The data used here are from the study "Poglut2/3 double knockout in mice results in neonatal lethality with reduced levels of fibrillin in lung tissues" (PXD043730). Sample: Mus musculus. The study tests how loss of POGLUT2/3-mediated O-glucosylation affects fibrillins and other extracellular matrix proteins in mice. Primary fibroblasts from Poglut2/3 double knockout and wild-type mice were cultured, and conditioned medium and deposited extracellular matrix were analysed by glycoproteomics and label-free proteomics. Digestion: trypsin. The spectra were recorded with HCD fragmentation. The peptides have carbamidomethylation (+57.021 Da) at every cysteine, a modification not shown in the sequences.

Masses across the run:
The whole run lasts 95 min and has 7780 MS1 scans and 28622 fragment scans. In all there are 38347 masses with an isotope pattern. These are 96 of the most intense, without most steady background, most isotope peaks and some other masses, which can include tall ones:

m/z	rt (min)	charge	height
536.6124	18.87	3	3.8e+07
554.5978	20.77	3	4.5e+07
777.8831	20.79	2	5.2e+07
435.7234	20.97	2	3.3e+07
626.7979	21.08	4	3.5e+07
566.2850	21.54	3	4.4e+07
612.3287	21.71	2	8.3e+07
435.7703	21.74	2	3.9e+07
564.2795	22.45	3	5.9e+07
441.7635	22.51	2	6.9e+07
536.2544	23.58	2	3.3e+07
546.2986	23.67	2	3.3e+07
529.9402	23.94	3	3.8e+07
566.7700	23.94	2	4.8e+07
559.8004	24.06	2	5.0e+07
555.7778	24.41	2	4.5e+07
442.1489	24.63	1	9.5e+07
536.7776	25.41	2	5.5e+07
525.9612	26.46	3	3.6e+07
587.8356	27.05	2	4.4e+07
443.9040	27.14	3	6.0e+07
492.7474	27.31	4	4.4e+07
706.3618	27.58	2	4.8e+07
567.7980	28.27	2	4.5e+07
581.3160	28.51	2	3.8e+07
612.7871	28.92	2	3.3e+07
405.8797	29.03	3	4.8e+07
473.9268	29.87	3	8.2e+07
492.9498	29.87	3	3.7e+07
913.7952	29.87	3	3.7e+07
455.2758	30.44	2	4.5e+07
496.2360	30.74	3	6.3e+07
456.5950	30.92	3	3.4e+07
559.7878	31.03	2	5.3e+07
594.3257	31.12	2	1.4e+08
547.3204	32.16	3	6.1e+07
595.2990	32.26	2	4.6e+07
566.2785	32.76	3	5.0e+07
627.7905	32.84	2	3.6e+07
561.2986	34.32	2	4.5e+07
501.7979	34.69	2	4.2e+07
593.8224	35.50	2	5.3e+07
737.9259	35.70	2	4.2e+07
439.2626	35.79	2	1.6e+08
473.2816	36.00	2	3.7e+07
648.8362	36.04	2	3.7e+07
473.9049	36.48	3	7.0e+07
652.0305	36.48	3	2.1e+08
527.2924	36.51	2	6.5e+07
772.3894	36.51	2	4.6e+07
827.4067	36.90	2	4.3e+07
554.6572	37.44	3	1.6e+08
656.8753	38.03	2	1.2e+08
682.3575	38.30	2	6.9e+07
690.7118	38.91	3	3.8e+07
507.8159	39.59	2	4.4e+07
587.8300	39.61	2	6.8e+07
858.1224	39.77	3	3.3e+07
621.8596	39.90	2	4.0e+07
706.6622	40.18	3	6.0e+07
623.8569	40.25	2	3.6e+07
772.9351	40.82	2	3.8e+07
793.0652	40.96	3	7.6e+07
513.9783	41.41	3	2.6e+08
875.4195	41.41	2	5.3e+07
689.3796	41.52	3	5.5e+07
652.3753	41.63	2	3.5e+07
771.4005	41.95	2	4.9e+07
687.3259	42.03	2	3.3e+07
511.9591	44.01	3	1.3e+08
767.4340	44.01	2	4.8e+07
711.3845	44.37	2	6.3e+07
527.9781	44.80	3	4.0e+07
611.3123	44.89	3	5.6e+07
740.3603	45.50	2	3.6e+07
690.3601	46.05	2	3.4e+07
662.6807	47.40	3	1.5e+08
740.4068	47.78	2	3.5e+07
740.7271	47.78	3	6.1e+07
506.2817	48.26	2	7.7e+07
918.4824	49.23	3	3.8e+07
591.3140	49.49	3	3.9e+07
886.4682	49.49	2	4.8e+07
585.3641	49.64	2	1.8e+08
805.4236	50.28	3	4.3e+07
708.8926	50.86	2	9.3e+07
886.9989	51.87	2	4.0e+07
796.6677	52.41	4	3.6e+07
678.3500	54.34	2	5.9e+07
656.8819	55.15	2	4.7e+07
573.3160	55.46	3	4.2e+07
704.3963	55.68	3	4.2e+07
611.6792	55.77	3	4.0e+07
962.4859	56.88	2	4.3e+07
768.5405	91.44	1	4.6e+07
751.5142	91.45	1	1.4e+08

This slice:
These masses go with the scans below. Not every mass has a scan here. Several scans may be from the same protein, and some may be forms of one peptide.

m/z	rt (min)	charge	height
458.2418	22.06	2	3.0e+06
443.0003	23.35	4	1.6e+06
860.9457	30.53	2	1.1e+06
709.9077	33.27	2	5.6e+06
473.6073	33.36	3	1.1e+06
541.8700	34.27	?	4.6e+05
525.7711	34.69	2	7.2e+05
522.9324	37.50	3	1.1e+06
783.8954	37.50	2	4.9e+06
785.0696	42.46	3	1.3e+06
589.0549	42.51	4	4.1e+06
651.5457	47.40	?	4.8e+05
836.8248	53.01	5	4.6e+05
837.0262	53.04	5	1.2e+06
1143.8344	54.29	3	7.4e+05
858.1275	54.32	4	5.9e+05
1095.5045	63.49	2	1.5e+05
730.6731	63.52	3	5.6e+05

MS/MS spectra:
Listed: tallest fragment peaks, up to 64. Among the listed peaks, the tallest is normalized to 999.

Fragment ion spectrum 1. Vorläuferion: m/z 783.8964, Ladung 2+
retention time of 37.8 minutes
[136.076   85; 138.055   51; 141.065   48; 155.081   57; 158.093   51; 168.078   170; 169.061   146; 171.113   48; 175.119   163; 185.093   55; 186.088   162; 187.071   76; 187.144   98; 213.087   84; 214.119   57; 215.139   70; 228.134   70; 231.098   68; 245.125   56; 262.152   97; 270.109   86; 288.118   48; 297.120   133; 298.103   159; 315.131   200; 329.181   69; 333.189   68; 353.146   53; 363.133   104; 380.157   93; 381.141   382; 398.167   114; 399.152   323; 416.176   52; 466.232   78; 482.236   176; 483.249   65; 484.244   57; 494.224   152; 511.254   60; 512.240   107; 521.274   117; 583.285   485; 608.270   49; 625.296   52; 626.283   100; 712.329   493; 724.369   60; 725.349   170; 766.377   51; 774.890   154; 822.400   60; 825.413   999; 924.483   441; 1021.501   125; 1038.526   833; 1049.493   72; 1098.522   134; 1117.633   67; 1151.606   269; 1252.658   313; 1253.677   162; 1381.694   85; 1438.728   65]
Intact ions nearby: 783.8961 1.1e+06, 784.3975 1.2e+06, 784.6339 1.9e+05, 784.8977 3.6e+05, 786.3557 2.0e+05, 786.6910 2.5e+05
Potential peptides:
1. QGETLNVLETGYSR, 99%
Source protein: Extracellular matrix protein 1 (Ecm1, Q61508)
Annotation:
[136.076   85 <Imm-Y>; 138.055   51 <unknown>; 141.065   48 <unknown>; 155.081   57 <unknown>; 158.093   51 <a2>; 168.078   170 <b2-H2O>; 169.061   146 <b2-NH3>; 171.113   48 <unknown>; 175.119   163 <y1>; 185.093   55 <unknown>; 186.088   162 <b2>; 187.071   76 <int. GE>; 187.144   98 <int. TL-CO>; 213.087   84 <int. ET-H2O>; 214.119   57 <int. NV>; 215.139   70 <int. TL>; 228.134   70 <int. LN>; 231.098   68 <int. ET>; 245.125   56 <y2-NH3>; 262.152   97 <y2>; 270.109   86 <int. GET-H2O>; 288.118   48 <int. GET>; 297.120   133 <b3-H2O>; 298.103   159 <b3-NH3>; 315.131   200 <b3>; 329.181   69 <int. TLN>; 333.189   68 <unknown>; 353.146   53 <unknown>; 363.133   104 <unknown>; 380.157   93 <unknown>; 381.141   382 <unknown>; 398.167   114 <b4-H2O>; 399.152   323 <b4-NH3>; 416.176   52 <b4>; 466.232   78 <unknown>; 482.236   176 <y4>; 483.249   65 <unknown>; 484.244   57 <unknown>; 494.224   152 <unknown>; 511.254   60 <b5-H2O>; 512.240   107 <b5-NH3>; 521.274   117 <unknown>; 583.285   485 <y5>; 608.270   49 <unknown>; 625.296   52 <b6-H2O>; 626.283   100 <b6-NH3>; 712.329   493 <y6>; 724.369   60 <b7-H2O>; 725.349   170 <b7-NH3>; 766.377   51 <unknown>; 774.890   154 <precursor-H2O(2+)>; 822.400   60 <unknown>; 825.413   999 <y7>; 924.483   441 <y8>; 1021.501   125 <y9-NH3>; 1038.526   833 <y9>; 1049.493   72 <unknown>; 1098.522   134 <unknown>; 1117.633   67 <unknown>; 1151.606   269 <y10>; 1252.658   313 <y11>; 1253.677   162 <unknown>; 1381.694   85 <y12>; 1438.728   65 <y13>]

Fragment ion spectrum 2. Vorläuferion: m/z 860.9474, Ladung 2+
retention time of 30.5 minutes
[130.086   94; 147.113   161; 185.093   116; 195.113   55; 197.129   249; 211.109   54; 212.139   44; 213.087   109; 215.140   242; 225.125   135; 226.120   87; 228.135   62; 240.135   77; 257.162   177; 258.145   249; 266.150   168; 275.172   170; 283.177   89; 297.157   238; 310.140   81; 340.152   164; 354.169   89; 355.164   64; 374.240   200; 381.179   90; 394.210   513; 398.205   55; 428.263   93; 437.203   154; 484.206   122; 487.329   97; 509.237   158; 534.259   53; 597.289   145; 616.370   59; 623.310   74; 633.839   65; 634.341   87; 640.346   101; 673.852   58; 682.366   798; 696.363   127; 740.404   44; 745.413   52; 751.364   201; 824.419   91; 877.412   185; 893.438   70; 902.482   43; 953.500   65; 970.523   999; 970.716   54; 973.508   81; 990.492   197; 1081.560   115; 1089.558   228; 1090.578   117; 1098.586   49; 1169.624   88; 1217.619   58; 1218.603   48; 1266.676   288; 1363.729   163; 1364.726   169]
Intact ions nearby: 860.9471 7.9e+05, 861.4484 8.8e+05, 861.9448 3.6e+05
Potential peptides:
1. EIDPPAQPQEEIVQK, 99%
Source protein: Extracellular matrix protein 1 (Ecm1, Q61508)
Annotation:
[130.086   94 <y1-NH3>; 147.113   161 <y1>; 185.093   116 <int. DP-CO>; 195.113   55 <int. PP>; 197.129   249 <unknown>; 211.109   54 <unknown>; 212.139   44 <unknown>; 213.087   109 <int. DP>; 215.140   242 <a2>; 225.125   135 <b2-H2O>; 226.120   87 <int. QP>; 228.135   62 <int. VQ>; 240.135   77 <unknown>; 257.162   177 <y2-H2O>; 258.145   249 <y2-NH3>; 266.150   168 <int. PPA>; 275.172   170 <y2>; 283.177   89 <unknown>; 297.157   238 <int. PAQ>; 310.140   81 <int. DPP>; 340.152   164 <b3-H2O>; 354.169   89 <unknown>; 355.164   64 <int. PQE>; 374.240   200 <y3>; 381.179   90 <int. DPPA>; 394.210   513 <int. PPAQ>; 398.205   55 <unknown>; 428.263   93 <unknown>; 437.203   154 <b4-H2O>; 484.206   122 <int. PQEE>; 487.329   97 <y4>; 509.237   158 <unknown>; 534.259   53 <b5-H2O>; 597.289   145 <int. PQEEI>; 616.370   59 <y5>; 623.310   74 <b6>; 633.839   65 <y11(2+)>; 634.341   87 <y11(2+)+i>; 640.346   101 <unknown>; 673.852   58 <y12-NH3(2+)>; 682.366   798 <y12(2+)>; 696.363   127 <int. PQEEIV>; 740.404   44 <unknown>; 745.413   52 <y6>; 751.364   201 <b7>; 824.419   91 <unknown>; 877.412   185 <unknown>; 893.438   70 <unknown>; 902.482   43 <unknown>; 953.500   65 <y8-NH3>; 970.523   999 <y8>; 970.716   54 <unknown>; 973.508   81 <unknown>; 990.492   197 <unknown>; 1081.560   115 <y9-NH3>; 1089.558   228 <unknown>; 1090.578   117 <unknown>; 1098.586   49 <y9>; 1169.624   88 <y10>; 1217.619   58 <unknown>; 1218.603   48 <unknown>; 1266.676   288 <y11>; 1363.729   163 <y12>; 1364.726   169 <y12+i>]

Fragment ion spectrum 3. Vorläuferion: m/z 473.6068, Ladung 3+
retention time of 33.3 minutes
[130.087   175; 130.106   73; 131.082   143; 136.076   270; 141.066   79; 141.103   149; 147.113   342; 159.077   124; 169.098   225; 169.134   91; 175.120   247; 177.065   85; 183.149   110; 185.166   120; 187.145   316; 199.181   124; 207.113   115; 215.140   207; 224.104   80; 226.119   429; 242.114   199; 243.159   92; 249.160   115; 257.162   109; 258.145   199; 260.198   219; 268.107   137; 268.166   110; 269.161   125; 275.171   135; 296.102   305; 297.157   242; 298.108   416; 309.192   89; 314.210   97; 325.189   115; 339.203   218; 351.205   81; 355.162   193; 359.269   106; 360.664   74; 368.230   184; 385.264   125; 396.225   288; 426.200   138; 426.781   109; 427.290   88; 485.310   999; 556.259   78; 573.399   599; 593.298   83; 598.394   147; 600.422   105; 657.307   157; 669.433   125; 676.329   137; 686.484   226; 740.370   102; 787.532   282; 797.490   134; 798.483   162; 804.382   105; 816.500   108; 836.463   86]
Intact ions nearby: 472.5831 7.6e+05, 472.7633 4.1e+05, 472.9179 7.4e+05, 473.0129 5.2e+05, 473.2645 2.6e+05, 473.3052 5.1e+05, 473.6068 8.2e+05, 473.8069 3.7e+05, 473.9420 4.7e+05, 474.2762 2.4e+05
Potential peptides:
1. AGPAVPQEAIPLQK, 99%
Source protein: Extracellular matrix protein 1 (Ecm1, Q61508)
Annotation:
[130.087   175 <y1-NH3>; 130.106   73 <unknown>; 131.082   143 <unknown>; 136.076   270 <unknown>; 141.066   79 <unknown>; 141.103   149 <unknown>; 147.113   342 <y1>; 159.077   124 <unknown>; 169.098   225 <unknown>; 169.134   91 <unknown>; 175.120   247 <unknown>; 177.065   85 <unknown>; 183.149   110 <unknown>; 185.166   120 <unknown>; 187.145   316 <unknown>; 199.181   124 <unknown>; 207.113   115 <unknown>; 215.140   207 <unknown>; 224.104   80 <unknown>; 226.119   429 <b3>; 242.114   199 <unknown>; 243.159   92 <y4(2+)>; 249.160   115 <unknown>; 257.162   109 <y2-H2O>; 258.145   199 <y2-NH3>; 260.198   219 <unknown>; 268.107   137 <unknown>; 268.166   110 <int. PAV>; 269.161   125 <a4>; 275.171   135 <y2>; 296.102   305 <unknown>; 297.157   242 <b4>; 298.108   416 <unknown>; 309.192   89 <unknown>; 314.210   97 <unknown>; 325.189   115 <int. VPQ>; 339.203   218 <int. PLQ>; 351.205   81 <unknown>; 355.162   193 <int. PQE>; 359.269   106 <unknown>; 360.664   74 <unknown>; 368.230   184 <a5>; 385.264   125 <unknown>; 396.225   288 <b5>; 426.200   138 <int. PQEA>; 426.781   109 <unknown>; 427.290   88 <unknown>; 485.310   999 <y4>; 556.259   78 <unknown>; 573.399   599 <unknown>; 593.298   83 <unknown>; 598.394   147 <y5>; 600.422   105 <unknown>; 657.307   157 <unknown>; 669.433   125 <y6>; 676.329   137 <unknown>; 686.484   226 <unknown>; 740.370   102 <unknown>; 787.532   282 <unknown>; 797.490   134 <unknown>; 798.483   162 <unknown>; 804.382   105 <unknown>; 816.500   108 <unknown>; 836.463   86 <unknown>]

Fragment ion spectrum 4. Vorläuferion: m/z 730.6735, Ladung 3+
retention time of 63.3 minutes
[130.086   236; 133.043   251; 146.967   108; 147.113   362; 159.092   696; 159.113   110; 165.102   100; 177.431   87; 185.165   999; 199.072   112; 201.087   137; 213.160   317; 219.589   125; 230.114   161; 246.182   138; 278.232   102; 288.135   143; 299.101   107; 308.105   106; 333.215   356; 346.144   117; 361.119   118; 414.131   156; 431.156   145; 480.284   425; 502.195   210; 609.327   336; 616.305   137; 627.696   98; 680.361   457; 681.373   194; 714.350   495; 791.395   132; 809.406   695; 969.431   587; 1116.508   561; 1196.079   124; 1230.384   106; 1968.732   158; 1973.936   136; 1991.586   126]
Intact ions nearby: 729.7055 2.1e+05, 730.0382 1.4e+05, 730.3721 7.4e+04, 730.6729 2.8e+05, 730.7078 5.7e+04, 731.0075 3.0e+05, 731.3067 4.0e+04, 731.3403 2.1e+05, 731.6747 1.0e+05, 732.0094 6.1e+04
Potential peptides:
1. LVWEDAMTQFCEAEFSVK, 99%
Source protein: Extracellular matrix protein 1 (Ecm1, Q61508)
Annotation:
[130.086   236 <y1-NH3>; 133.043   251 <Imm-C(cam)>; 146.967   108 <unknown>; 147.113   362 <y1>; 159.092   696 <Imm-W>; 159.113   110 <unknown>; 165.102   100 <unknown>; 177.431   87 <unknown>; 185.165   999 <a2>; 199.072   112 <unknown>; 201.087   137 <int. EA>; 213.160   317 <b2>; 219.589   125 <unknown>; 230.114   161 <int. TQ>; 246.182   138 <y2>; 278.232   102 <unknown>; 288.135   143 <unknown>; 299.101   107 <unknown>; 308.105   106 <int. FC>; 333.215   356 <y3>; 346.144   117 <unknown>; 361.119   118 <int. CEA>; 414.131   156 <unknown>; 431.156   145 <int. WED>; 480.284   425 <y4>; 502.195   210 <int. WEDA>; 609.327   336 <y5>; 616.305   137 <unknown>; 627.696   98 <unknown>; 680.361   457 <y6>; 681.373   194 <unknown>; 714.350   495 <b6>; 791.395   132 <y7-H2O>; 809.406   695 <y7>; 969.431   587 <y8>; 1116.508   561 <y9>; 1196.079   124 <unknown>; 1230.384   106 <unknown>; 1968.732   158 <unknown>; 1973.936   136 <unknown>; 1991.586   126 <unknown>]

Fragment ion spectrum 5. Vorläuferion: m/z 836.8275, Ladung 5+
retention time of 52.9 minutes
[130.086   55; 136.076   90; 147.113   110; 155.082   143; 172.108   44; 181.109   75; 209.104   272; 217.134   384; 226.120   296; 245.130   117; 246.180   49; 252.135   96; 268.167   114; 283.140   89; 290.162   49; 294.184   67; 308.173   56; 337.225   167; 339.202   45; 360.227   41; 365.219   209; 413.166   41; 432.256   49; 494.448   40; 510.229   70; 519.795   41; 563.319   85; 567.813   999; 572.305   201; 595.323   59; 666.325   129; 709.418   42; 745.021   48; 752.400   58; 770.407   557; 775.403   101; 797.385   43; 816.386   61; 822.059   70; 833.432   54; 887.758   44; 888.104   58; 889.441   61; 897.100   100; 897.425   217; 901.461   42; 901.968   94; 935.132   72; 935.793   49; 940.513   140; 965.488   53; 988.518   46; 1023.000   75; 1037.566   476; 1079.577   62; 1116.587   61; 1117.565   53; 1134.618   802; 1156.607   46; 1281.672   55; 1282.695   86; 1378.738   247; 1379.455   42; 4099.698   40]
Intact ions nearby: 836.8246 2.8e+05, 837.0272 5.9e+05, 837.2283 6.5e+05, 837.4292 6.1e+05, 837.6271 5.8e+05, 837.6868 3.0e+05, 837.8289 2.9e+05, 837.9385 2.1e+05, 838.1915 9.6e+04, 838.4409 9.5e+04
Potential peptides:
1. EAPRPDYLLRPCPVHQN(deam)GMSSGPQLPFPPGLPTPDNVK, 40%
2. other, 60%
Source protein: Extracellular matrix protein 1 (Ecm1, Q61508), if the peptide is right
Annotation:
[130.086   55 <y1-NH3>; 136.076   90 <Imm-Y>; 147.113   110 <y1>; 155.082   143 <int. GP>; 172.108   44 <unknown>; 181.109   75 <unknown>; 209.104   272 <unknown>; 217.134   384 <int. PF-CO>; 226.120   296 <int. PQ>; 245.130   117 <int. PF>; 246.180   49 <y2>; 252.135   96 <int. PPG>; 268.167   114 <int. PGL>; 283.140   89 <int. GPQ>; 290.162   49 <unknown>; 294.184   67 <unknown>; 308.173   56 <unknown>; 337.225   167 <unknown>; 339.202   45 <int. PQL>; 360.227   41 <y3>; 365.219   209 <int. PPGL>; 413.166   41 <unknown>; 432.256   49 <unknown>; 494.448   40 <unknown>; 510.229   70 <unknown>; 519.795   41 <unknown>; 563.319   85 <int. PPGLPT>; 567.813   999 <y11(2+)>; 572.305   201 <y5>; 595.323   59 <unknown>; 666.325   129 <b6>; 709.418   42 <unknown>; 745.021   48 <b19(3+)>; 752.400   58 <y7-H2O>; 770.407   557 <y7>; 775.403   101 <unknown>; 797.385   43 <unknown>; 816.386   61 <unknown>; 822.059   70 <b22(3+)>; 833.432   54 <unknown>; 887.758   44 <unknown>; 888.104   58 <unknown>; 889.441   61 <unknown>; 897.100   100 <b24(3+)>; 897.425   217 <unknown>; 901.461   42 <b15(2+)>; 901.968   94 <unknown>; 935.132   72 <unknown>; 935.793   49 <unknown>; 940.513   140 <y9>; 965.488   53 <b16(2+)>; 988.518   46 <unknown>; 1023.000   75 <b17(2+)>; 1037.566   476 <y10>; 1079.577   62 <unknown>; 1116.587   61 <y11-H2O>; 1117.565   53 <y22-NH3(2+)>; 1134.618   802 <y11>; 1156.607   46 <unknown>; 1281.672   55 <y12>; 1282.695   86 <unknown>; 1378.738   247 <y13>; 1379.455   42 <unknown>; 4099.698   40 <unknown>]

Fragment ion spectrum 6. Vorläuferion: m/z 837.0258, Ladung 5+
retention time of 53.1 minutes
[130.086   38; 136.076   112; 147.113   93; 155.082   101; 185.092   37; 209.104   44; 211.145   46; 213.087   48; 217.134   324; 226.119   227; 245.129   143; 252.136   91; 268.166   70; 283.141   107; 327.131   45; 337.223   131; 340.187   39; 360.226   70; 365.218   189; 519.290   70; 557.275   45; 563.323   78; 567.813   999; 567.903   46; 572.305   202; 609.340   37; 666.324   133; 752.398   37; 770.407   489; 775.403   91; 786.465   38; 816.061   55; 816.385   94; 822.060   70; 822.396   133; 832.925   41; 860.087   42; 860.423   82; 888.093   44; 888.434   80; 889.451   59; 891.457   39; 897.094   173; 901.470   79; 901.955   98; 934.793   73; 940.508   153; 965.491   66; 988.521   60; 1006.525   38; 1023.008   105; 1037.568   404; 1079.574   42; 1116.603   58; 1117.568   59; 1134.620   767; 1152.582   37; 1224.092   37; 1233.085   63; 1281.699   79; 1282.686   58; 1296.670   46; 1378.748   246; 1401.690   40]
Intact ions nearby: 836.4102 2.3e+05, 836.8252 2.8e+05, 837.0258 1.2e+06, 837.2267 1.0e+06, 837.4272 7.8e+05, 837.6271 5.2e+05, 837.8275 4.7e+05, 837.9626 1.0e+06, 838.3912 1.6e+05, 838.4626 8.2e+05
Potential peptides:
1. EAPRPDYLLRPCPVHQN(deam)GMSSGPQLPFPPGLPTPDNVK isolated at M+1, 90%
Source protein: Extracellular matrix protein 1 (Ecm1, Q61508)
Annotation:
[130.086   38 <y1-NH3>; 136.076   112 <Imm-Y>; 147.113   93 <y1>; 155.082   101 <int. GP>; 185.092   37 <int. PD-CO>; 209.104   44 <unknown>; 211.145   46 <int. LP>; 213.087   48 <int. PD>; 217.134   324 <int. PF-CO>; 226.119   227 <int. PQ>; 245.129   143 <int. PF>; 252.136   91 <int. PPG>; 268.166   70 <int. PGL>; 283.141   107 <int. GPQ>; 327.131   45 <int. PDN>; 337.223   131 <unknown>; 340.187   39 <unknown>; 360.226   70 <y3>; 365.218   189 <int. PPGL>; 519.290   70 <y10(2+)>; 557.275   45 <unknown>; 563.323   78 <int. PPGLPT>; 567.813   999 <y11(2+)>; 567.903   46 <unknown>; 572.305   202 <y5>; 609.340   37 <int. PFPPGL>; 666.324   133 <b6>; 752.398   37 <y7-H2O>; 770.407   489 <y7>; 775.403   91 <unknown>; 786.465   38 <unknown>; 816.061   55 <unknown>; 816.385   94 <unknown>; 822.060   70 <b22(3+)>; 822.396   133 <b22(3+)+i>; 832.925   41 <b14(2+)>; 860.087   42 <unknown>; 860.423   82 <unknown>; 888.093   44 <unknown>; 888.434   80 <unknown>; 889.451   59 <unknown>; 891.457   39 <unknown>; 897.094   173 <b24(3+)>; 901.470   79 <b15(2+)>; 901.955   98 <unknown>; 934.793   73 <b25(3+)>; 940.508   153 <y9>; 965.491   66 <b16(2+)>; 988.521   60 <unknown>; 1006.525   38 <unknown>; 1023.008   105 <b17(2+)>; 1037.568   404 <y10>; 1079.574   42 <unknown>; 1116.603   58 <y11-H2O>; 1117.568   59 <unknown>; 1134.620   767 <y11>; 1152.582   37 <unknown>; 1224.092   37 <unknown>; 1233.085   63 <unknown>; 1281.699   79 <y12>; 1282.686   58 <unknown>; 1296.670   46 <unknown>; 1378.748   246 <y13>; 1401.690   40 <b25(2+)>]

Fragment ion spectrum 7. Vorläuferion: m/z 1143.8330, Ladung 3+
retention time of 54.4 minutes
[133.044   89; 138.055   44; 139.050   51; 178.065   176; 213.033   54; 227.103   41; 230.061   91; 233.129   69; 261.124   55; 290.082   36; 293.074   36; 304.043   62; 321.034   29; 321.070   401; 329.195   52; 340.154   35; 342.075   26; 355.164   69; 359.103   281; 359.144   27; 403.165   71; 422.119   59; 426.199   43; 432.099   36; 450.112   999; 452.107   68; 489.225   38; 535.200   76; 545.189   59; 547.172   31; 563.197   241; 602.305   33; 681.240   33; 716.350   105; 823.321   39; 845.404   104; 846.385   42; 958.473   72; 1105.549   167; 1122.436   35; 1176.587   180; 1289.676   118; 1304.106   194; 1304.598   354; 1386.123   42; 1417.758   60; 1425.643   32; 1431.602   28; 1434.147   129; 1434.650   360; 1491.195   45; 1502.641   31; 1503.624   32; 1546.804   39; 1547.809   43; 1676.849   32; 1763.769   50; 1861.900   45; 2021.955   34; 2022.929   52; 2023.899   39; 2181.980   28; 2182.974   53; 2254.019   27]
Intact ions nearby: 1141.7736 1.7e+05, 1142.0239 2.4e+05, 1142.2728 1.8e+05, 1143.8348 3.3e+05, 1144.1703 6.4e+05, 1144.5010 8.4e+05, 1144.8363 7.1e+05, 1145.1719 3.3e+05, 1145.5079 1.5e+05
Potential peptides:
1. CCELPYPEQACCGEEEKLAFIENLCGPR, 99%
Source protein: Extracellular matrix protein 1 (Ecm1, Q61508)
Annotation:
[133.044   89 <a1>; 138.055   44 <unknown>; 139.050   51 <unknown>; 178.065   176 <unknown>; 213.033   54 <unknown>; 227.103   41 <int. PE>; 230.061   91 <unknown>; 233.129   69 <int. PY-CO>; 261.124   55 <int. PY>; 290.082   36 <int. CE>; 293.074   36 <a2>; 304.043   62 <unknown>; 321.034   29 <unknown>; 321.070   401 <b2>; 329.195   52 <y3>; 340.154   35 <unknown>; 342.075   26 <unknown>; 355.164   69 <int. PEQ>; 359.103   281 <unknown>; 359.144   27 <unknown>; 403.165   71 <int. CEL>; 422.119   59 <a3>; 426.199   43 <int. PEQA>; 432.099   36 <b3-H2O>; 450.112   999 <b3>; 452.107   68 <unknown>; 489.225   38 <y4>; 535.200   76 <a4>; 545.189   59 <b4-H2O>; 547.172   31 <unknown>; 563.197   241 <b4>; 602.305   33 <y5>; 681.240   33 <unknown>; 716.350   105 <y6>; 823.321   39 <b6>; 845.404   104 <y7>; 846.385   42 <unknown>; 958.473   72 <y8>; 1105.549   167 <y9>; 1122.436   35 <unknown>; 1176.587   180 <y10>; 1289.676   118 <y11>; 1304.106   194 <y22(2+)>; 1304.598   354 <y22(2+)+i>; 1386.123   42 <unknown>; 1417.758   60 <y12>; 1425.643   32 <y24-NH3(2+)>; 1431.602   28 <unknown>; 1434.147   129 <y24(2+)>; 1434.650   360 <y24(2+)+i>; 1491.195   45 <unknown>; 1502.641   31 <unknown>; 1503.624   32 <unknown>; 1546.804   39 <y13>; 1547.809   43 <y13+i>; 1676.849   32 <unknown>; 1763.769   50 <unknown>; 1861.900   45 <y16>; 2021.955   34 <y17>; 2022.929   52 <unknown>; 2023.899   39 <unknown>; 2181.980   28 <y18>; 2182.974   53 <y18+i>; 2254.019   27 <unknown>]

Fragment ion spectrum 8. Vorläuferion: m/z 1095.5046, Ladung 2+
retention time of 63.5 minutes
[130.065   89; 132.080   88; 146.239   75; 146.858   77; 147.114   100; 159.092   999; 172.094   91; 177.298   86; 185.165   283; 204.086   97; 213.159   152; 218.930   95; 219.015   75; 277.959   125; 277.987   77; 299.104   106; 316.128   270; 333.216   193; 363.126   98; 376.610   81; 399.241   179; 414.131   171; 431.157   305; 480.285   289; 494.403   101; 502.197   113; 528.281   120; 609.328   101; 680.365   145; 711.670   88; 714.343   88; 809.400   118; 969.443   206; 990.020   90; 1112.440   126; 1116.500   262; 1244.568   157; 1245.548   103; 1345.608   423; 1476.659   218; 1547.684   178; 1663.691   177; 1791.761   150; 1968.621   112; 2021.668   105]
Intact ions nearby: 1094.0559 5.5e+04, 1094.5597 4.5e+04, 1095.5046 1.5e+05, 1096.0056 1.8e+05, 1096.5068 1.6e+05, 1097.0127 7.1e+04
Same neutral mass as scan 4, in a different charge state and at about the same time. Recurring here: scan 4's y1, y3, y4, y5, y6, y7, y8 and y9.
Potential peptides:
1. LVWEDAMTQFCEAEFSVK, 99%
Source protein: Extracellular matrix protein 1 (Ecm1, Q61508)
Annotation:
[130.065   89 <unknown>; 132.080   88 <unknown>; 146.239   75 <unknown>; 146.858   77 <unknown>; 147.114   100 <y1>; 159.092   999 <Imm-W>; 172.094   91 <unknown>; 177.298   86 <unknown>; 185.165   283 <a2>; 204.086   97 <unknown>; 213.159   152 <b2>; 218.930   95 <unknown>; 219.015   75 <unknown>; 277.959   125 <unknown>; 277.987   77 <unknown>; 299.104   106 <unknown>; 316.128   270 <int. WE>; 333.216   193 <y3>; 363.126   98 <unknown>; 376.610   81 <unknown>; 399.241   179 <b3>; 414.131   171 <unknown>; 431.157   305 <int. WED>; 480.285   289 <y4>; 494.403   101 <unknown>; 502.197   113 <int. WEDA>; 528.281   120 <b4>; 609.328   101 <y5>; 680.365   145 <y6>; 711.670   88 <unknown>; 714.343   88 <b6>; 809.400   118 <y7>; 969.443   206 <y8>; 990.020   90 <unknown>; 1112.440   126 <unknown>; 1116.500   262 <y9>; 1244.568   157 <y10>; 1245.548   103 <unknown>; 1345.608   423 <y11>; 1476.659   218 <y12>; 1547.684   178 <y13>; 1663.691   177 <unknown>; 1791.761   150 <y15>; 1968.621   112 <unknown>; 2021.668   105 <unknown>]

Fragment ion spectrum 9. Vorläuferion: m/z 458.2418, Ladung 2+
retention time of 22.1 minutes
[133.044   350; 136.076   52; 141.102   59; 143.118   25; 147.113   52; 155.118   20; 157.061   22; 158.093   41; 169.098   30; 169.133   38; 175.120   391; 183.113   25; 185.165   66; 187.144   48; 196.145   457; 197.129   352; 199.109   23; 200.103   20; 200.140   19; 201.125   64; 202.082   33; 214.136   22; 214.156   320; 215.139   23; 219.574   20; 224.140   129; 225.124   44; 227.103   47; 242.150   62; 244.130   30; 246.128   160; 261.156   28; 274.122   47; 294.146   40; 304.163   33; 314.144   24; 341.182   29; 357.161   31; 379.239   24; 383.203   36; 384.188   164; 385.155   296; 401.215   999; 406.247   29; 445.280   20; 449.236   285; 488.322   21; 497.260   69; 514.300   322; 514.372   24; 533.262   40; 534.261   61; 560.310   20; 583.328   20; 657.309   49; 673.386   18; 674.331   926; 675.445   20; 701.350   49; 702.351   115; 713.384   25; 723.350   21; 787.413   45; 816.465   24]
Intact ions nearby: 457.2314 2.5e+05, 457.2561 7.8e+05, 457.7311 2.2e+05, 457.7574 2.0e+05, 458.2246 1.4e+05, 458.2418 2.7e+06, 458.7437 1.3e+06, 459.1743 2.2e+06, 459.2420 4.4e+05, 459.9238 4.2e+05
Potential peptides:
1. QICLPER, 99%
Source protein: Extracellular matrix protein 1 (Ecm1, Q61508)
Annotation:
[133.044   350 <Imm-C(cam)>; 136.076   52 <unknown>; 141.102   59 <unknown>; 143.118   25 <unknown>; 147.113   52 <unknown>; 155.118   20 <unknown>; 157.061   22 <unknown>; 158.093   41 <y1-NH3>; 169.098   30 <unknown>; 169.133   38 <unknown>; 175.120   391 <y1>; 183.113   25 <unknown>; 185.165   66 <unknown>; 187.144   48 <unknown>; 196.145   457 <unknown>; 197.129   352 <unknown>; 199.109   23 <int. PE-CO>; 200.103   20 <unknown>; 200.140   19 <unknown>; 201.125   64 <unknown>; 202.082   33 <unknown>; 214.136   22 <unknown>; 214.156   320 <a2>; 215.139   23 <unknown>; 219.574   20 <unknown>; 224.140   129 <b2-H2O>; 225.124   44 <b2-NH3>; 227.103   47 <int. PE>; 242.150   62 <b2>; 244.130   30 <unknown>; 246.128   160 <int. IC-CO>; 261.156   28 <unknown>; 274.122   47 <int. IC>; 294.146   40 <unknown>; 304.163   33 <y2>; 314.144   24 <unknown>; 341.182   29 <unknown>; 357.161   31 <unknown>; 379.239   24 <unknown>; 383.203   36 <y3-H2O>; 384.188   164 <y3-NH3>; 385.155   296 <b3-NH3>; 401.215   999 <y3>; 406.247   29 <unknown>; 445.280   20 <unknown>; 449.236   285 <precursor-H2O(2+)>; 488.322   21 <unknown>; 497.260   69 <b4-H2O>; 514.300   322 <y4>; 514.372   24 <unknown>; 533.262   40 <unknown>; 534.261   61 <unknown>; 560.310   20 <unknown>; 583.328   20 <unknown>; 657.309   49 <y5-NH3>; 673.386   18 <unknown>; 674.331   926 <y5>; 675.445   20 <unknown>; 701.350   49 <unknown>; 702.351   115 <unknown>; 713.384   25 <unknown>; 723.350   21 <b6-H2O>; 787.413   45 <y6>; 816.465   24 <unknown>]

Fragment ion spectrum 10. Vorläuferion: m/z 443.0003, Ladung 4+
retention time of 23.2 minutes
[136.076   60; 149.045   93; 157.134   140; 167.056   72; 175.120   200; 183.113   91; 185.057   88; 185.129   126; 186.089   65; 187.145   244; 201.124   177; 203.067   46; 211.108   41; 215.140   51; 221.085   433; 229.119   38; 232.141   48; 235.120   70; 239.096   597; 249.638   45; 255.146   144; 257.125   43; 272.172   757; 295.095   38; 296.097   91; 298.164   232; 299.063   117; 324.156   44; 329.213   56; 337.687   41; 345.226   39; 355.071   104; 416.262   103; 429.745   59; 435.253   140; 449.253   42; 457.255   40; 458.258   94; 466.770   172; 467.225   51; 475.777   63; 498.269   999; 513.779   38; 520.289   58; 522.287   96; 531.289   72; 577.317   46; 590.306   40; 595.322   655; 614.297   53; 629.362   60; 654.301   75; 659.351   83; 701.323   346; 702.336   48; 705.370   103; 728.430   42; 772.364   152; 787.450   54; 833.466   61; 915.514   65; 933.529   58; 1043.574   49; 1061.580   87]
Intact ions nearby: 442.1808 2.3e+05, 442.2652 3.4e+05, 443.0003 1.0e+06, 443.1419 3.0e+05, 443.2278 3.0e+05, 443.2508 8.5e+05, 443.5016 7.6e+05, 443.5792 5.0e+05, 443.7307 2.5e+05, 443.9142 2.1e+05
Potential peptides:
1. EVKPHTLAGQLPPEPR, 90%
Source protein: Extracellular matrix protein 1 (Ecm1, Q61508)
Annotation:
[136.076   60 <unknown>; 149.045   93 <unknown>; 157.134   140 <int. LA-CO>; 167.056   72 <unknown>; 175.120   200 <y1>; 183.113   91 <unknown>; 185.057   88 <unknown>; 185.129   126 <int. LA>; 186.089   65 <int. GQ>; 187.145   244 <int. TL-CO>; 201.124   177 <a2>; 203.067   46 <unknown>; 211.108   41 <b2-H2O>; 215.140   51 <int. TL>; 221.085   433 <unknown>; 229.119   38 <b2>; 232.141   48 <unknown>; 235.120   70 <int. PH>; 239.096   597 <unknown>; 249.638   45 <y4(2+)>; 255.146   144 <y2-NH3>; 257.125   43 <int. AGQ>; 272.172   757 <y2>; 295.095   38 <unknown>; 296.097   91 <unknown>; 298.164   232 <y5(2+)>; 299.063   117 <unknown>; 324.156   44 <int. PPE>; 329.213   56 <unknown>; 337.687   41 <b6-H2O(2+)>; 345.226   39 <unknown>; 355.071   104 <unknown>; 416.262   103 <unknown>; 429.745   59 <b8-H2O(2+)>; 435.253   140 <unknown>; 449.253   42 <int. PHTL>; 457.255   40 <unknown>; 458.258   94 <b9-H2O(2+)>; 466.770   172 <unknown>; 467.225   51 <unknown>; 475.777   63 <unknown>; 498.269   999 <y4>; 513.779   38 <unknown>; 520.289   58 <int. PHTLA>; 522.287   96 <b10-H2O(2+)>; 531.289   72 <b10(2+)>; 577.317   46 <unknown>; 590.306   40 <unknown>; 595.322   655 <y5>; 614.297   53 <unknown>; 629.362   60 <unknown>; 654.301   75 <unknown>; 659.351   83 <unknown>; 701.323   346 <unknown>; 702.336   48 <unknown>; 705.370   103 <unknown>; 728.430   42 <unknown>; 772.364   152 <unknown>; 787.450   54 <b7-H2O>; 833.466   61 <unknown>; 915.514   65 <b9-H2O>; 933.529   58 <unknown>; 1043.574   49 <b10-H2O>; 1061.580   87 <b10>]

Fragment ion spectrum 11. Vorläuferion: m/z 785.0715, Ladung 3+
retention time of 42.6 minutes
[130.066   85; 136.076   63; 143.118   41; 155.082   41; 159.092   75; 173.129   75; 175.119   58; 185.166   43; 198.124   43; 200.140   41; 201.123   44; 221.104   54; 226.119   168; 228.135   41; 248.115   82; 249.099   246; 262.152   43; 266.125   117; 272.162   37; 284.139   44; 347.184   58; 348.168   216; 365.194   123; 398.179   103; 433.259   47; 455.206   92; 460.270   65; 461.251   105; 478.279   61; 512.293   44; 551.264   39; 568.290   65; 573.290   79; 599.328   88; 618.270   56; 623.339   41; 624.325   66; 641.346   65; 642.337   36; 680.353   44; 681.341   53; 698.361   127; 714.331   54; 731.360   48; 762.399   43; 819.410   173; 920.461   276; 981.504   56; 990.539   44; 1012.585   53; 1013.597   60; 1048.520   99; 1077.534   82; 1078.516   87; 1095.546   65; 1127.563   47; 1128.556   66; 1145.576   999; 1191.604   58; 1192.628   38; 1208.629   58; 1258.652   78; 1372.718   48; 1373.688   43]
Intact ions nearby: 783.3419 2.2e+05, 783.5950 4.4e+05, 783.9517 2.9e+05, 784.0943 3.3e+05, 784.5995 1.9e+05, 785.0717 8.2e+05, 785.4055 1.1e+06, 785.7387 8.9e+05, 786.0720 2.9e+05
Potential peptides:
1. QHVIYGPWNLPQTGYSHLSR, 99%
Source protein: Extracellular matrix protein 1 (Ecm1, Q61508)
Annotation:
[130.066   85 <unknown>; 136.076   63 <Imm-Y>; 143.118   41 <unknown>; 155.082   41 <int. GP>; 159.092   75 <Imm-W>; 173.129   75 <int. LS-CO>; 175.119   58 <y1>; 185.166   43 <unknown>; 198.124   43 <int. PQ-CO>; 200.140   41 <int. NL-CO>; 201.123   44 <int. LS>; 221.104   54 <unknown>; 226.119   168 <int. PQ>; 228.135   41 <int. NL>; 248.115   82 <b2-H2O>; 249.099   246 <b2-NH3>; 262.152   43 <y2>; 266.125   117 <b2>; 272.162   37 <unknown>; 284.139   44 <int. PW>; 347.184   58 <b3-H2O>; 348.168   216 <b3-NH3>; 365.194   123 <b3>; 398.179   103 <unknown>; 433.259   47 <unknown>; 455.206   92 <int. GPWN>; 460.270   65 <b4-H2O>; 461.251   105 <b4-NH3>; 478.279   61 <b4>; 512.293   44 <y4>; 551.264   39 <unknown>; 568.290   65 <unknown>; 573.290   79 <y10(2+)>; 599.328   88 <y5>; 618.270   56 <unknown>; 623.339   41 <b5-H2O>; 624.325   66 <b5-NH3>; 641.346   65 <b5>; 642.337   36 <unknown>; 680.353   44 <b6-H2O>; 681.341   53 <b6-NH3>; 698.361   127 <b6>; 714.331   54 <unknown>; 731.360   48 <unknown>; 762.399   43 <y6>; 819.410   173 <y7>; 920.461   276 <y8>; 981.504   56 <b8>; 990.539   44 <unknown>; 1012.585   53 <unknown>; 1013.597   60 <unknown>; 1048.520   99 <y9>; 1077.534   82 <b9-H2O>; 1078.516   87 <b9-NH3>; 1095.546   65 <b9>; 1127.563   47 <y10-H2O>; 1128.556   66 <y10-NH3>; 1145.576   999 <y10>; 1191.604   58 <b10-NH3>; 1192.628   38 <unknown>; 1208.629   58 <b10>; 1258.652   78 <y11>; 1372.718   48 <y12>; 1373.688   43 <unknown>]

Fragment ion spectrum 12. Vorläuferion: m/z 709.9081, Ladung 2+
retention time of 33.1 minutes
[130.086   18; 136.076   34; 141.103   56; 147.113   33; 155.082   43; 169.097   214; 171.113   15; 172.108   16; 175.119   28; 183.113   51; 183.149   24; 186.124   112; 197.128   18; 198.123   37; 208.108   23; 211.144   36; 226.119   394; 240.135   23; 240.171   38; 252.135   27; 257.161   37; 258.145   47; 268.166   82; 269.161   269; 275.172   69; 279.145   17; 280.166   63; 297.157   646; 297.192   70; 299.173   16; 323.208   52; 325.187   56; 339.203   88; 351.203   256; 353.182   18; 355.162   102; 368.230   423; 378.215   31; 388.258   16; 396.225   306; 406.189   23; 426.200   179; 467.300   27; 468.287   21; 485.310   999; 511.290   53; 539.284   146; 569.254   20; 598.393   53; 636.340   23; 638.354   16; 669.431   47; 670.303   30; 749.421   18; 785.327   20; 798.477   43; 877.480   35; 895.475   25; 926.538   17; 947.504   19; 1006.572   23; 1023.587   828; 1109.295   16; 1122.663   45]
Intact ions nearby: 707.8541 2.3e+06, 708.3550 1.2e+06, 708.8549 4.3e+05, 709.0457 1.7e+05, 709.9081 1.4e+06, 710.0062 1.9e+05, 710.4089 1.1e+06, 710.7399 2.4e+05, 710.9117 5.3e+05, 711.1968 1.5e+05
Same neutral mass as scan 3, in a different charge state and at about the same time. Shared peaks include that scan's b3, b4, b5, y1, y2, y4, y5 and y6.
Potential peptides:
1. AGPAVPQEAIPLQK, 98%
Source protein: Extracellular matrix protein 1 (Ecm1, Q61508)
Annotation:
[130.086   18 <y1-NH3>; 136.076   34 <unknown>; 141.103   56 <int. PA-CO>; 147.113   33 <y1>; 155.082   43 <int. GP>; 169.097   214 <int. PA>; 171.113   15 <int. AV>; 172.108   16 <unknown>; 175.119   28 <unknown>; 183.113   51 <unknown>; 183.149   24 <int. IP-CO>; 186.124   112 <unknown>; 197.128   18 <int. VP>; 198.123   37 <a3>; 208.108   23 <b3-H2O>; 211.144   36 <int. IP>; 226.119   394 <b3>; 240.135   23 <unknown>; 240.171   38 <unknown>; 252.135   27 <unknown>; 257.161   37 <y2-H2O>; 258.145   47 <y2-NH3>; 268.166   82 <int. PAV>; 269.161   269 <a4>; 275.172   69 <y2>; 279.145   17 <b4-H2O>; 280.166   63 <unknown>; 297.157   646 <b4>; 297.192   70 <unknown>; 299.173   16 <unknown>; 323.208   52 <unknown>; 325.187   56 <int. VPQ>; 339.203   88 <int. PLQ>; 351.203   256 <unknown>; 353.182   18 <unknown>; 355.162   102 <int. PQE>; 368.230   423 <a5>; 378.215   31 <b5-H2O>; 388.258   16 <y3>; 396.225   306 <b5>; 406.189   23 <unknown>; 426.200   179 <int. PQEA>; 467.300   27 <y4-H2O>; 468.287   21 <y4-NH3>; 485.310   999 <y4>; 511.290   53 <unknown>; 539.284   146 <int. PQEAI>; 569.254   20 <unknown>; 598.393   53 <y5>; 636.340   23 <int. PQEAIP>; 638.354   16 <unknown>; 669.431   47 <y6>; 670.303   30 <unknown>; 749.421   18 <unknown>; 785.327   20 <unknown>; 798.477   43 <y7>; 877.480   35 <unknown>; 895.475   25 <unknown>; 926.538   17 <y8>; 947.504   19 <unknown>; 1006.572   23 <unknown>; 1023.587   828 <y9>; 1109.295   16 <unknown>; 1122.663   45 <y10>]

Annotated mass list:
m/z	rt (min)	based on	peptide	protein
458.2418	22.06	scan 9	QICLPER	Ecm1
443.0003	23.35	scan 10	EVKPHTLAGQLPPEPR	Ecm1
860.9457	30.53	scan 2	EIDPPAQPQEEIVQK	Ecm1
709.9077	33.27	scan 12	AGPAVPQEAIPLQK	Ecm1
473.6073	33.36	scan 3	AGPAVPQEAIPLQK	Ecm1
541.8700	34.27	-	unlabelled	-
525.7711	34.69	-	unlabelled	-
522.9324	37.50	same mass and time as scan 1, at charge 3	QGETLNVLETGYSR	Ecm1
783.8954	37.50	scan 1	QGETLNVLETGYSR	Ecm1
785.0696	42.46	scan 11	QHVIYGPWNLPQTGYSHLSR	Ecm1
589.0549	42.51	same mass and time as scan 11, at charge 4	QHVIYGPWNLPQTGYSHLSR	Ecm1
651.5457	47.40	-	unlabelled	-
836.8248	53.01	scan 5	EAPRPDYLLRPCPVHQN(deam)GMSSGPQLPFPPGLPTPDNVK (only a guess)	Ecm1, if the peptide is right
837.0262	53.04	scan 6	EAPRPDYLLRPCPVHQN(deam)GMSSGPQLPFPPGLPTPDNVK isolated at M+1	Ecm1
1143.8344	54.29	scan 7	CCELPYPEQACCGEEEKLAFIENLCGPR	Ecm1
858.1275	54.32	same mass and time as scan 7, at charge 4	CCELPYPEQACCGEEEKLAFIENLCGPR	Ecm1
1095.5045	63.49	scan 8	LVWEDAMTQFCEAEFSVK	Ecm1
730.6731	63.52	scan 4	LVWEDAMTQFCEAEFSVK	Ecm1

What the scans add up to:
- Scans 1, 2, 3, 4, 6, 7, 8, 9, 10, 11 and 12: 9 peptides of Extracellular matrix protein 1 (Ecm1, Q61508). These scans cover residues 107-120, 133-163, 198-238, 254-271, 292-329 and 468-495 of its 559 residues. Scan 5 may belong here too.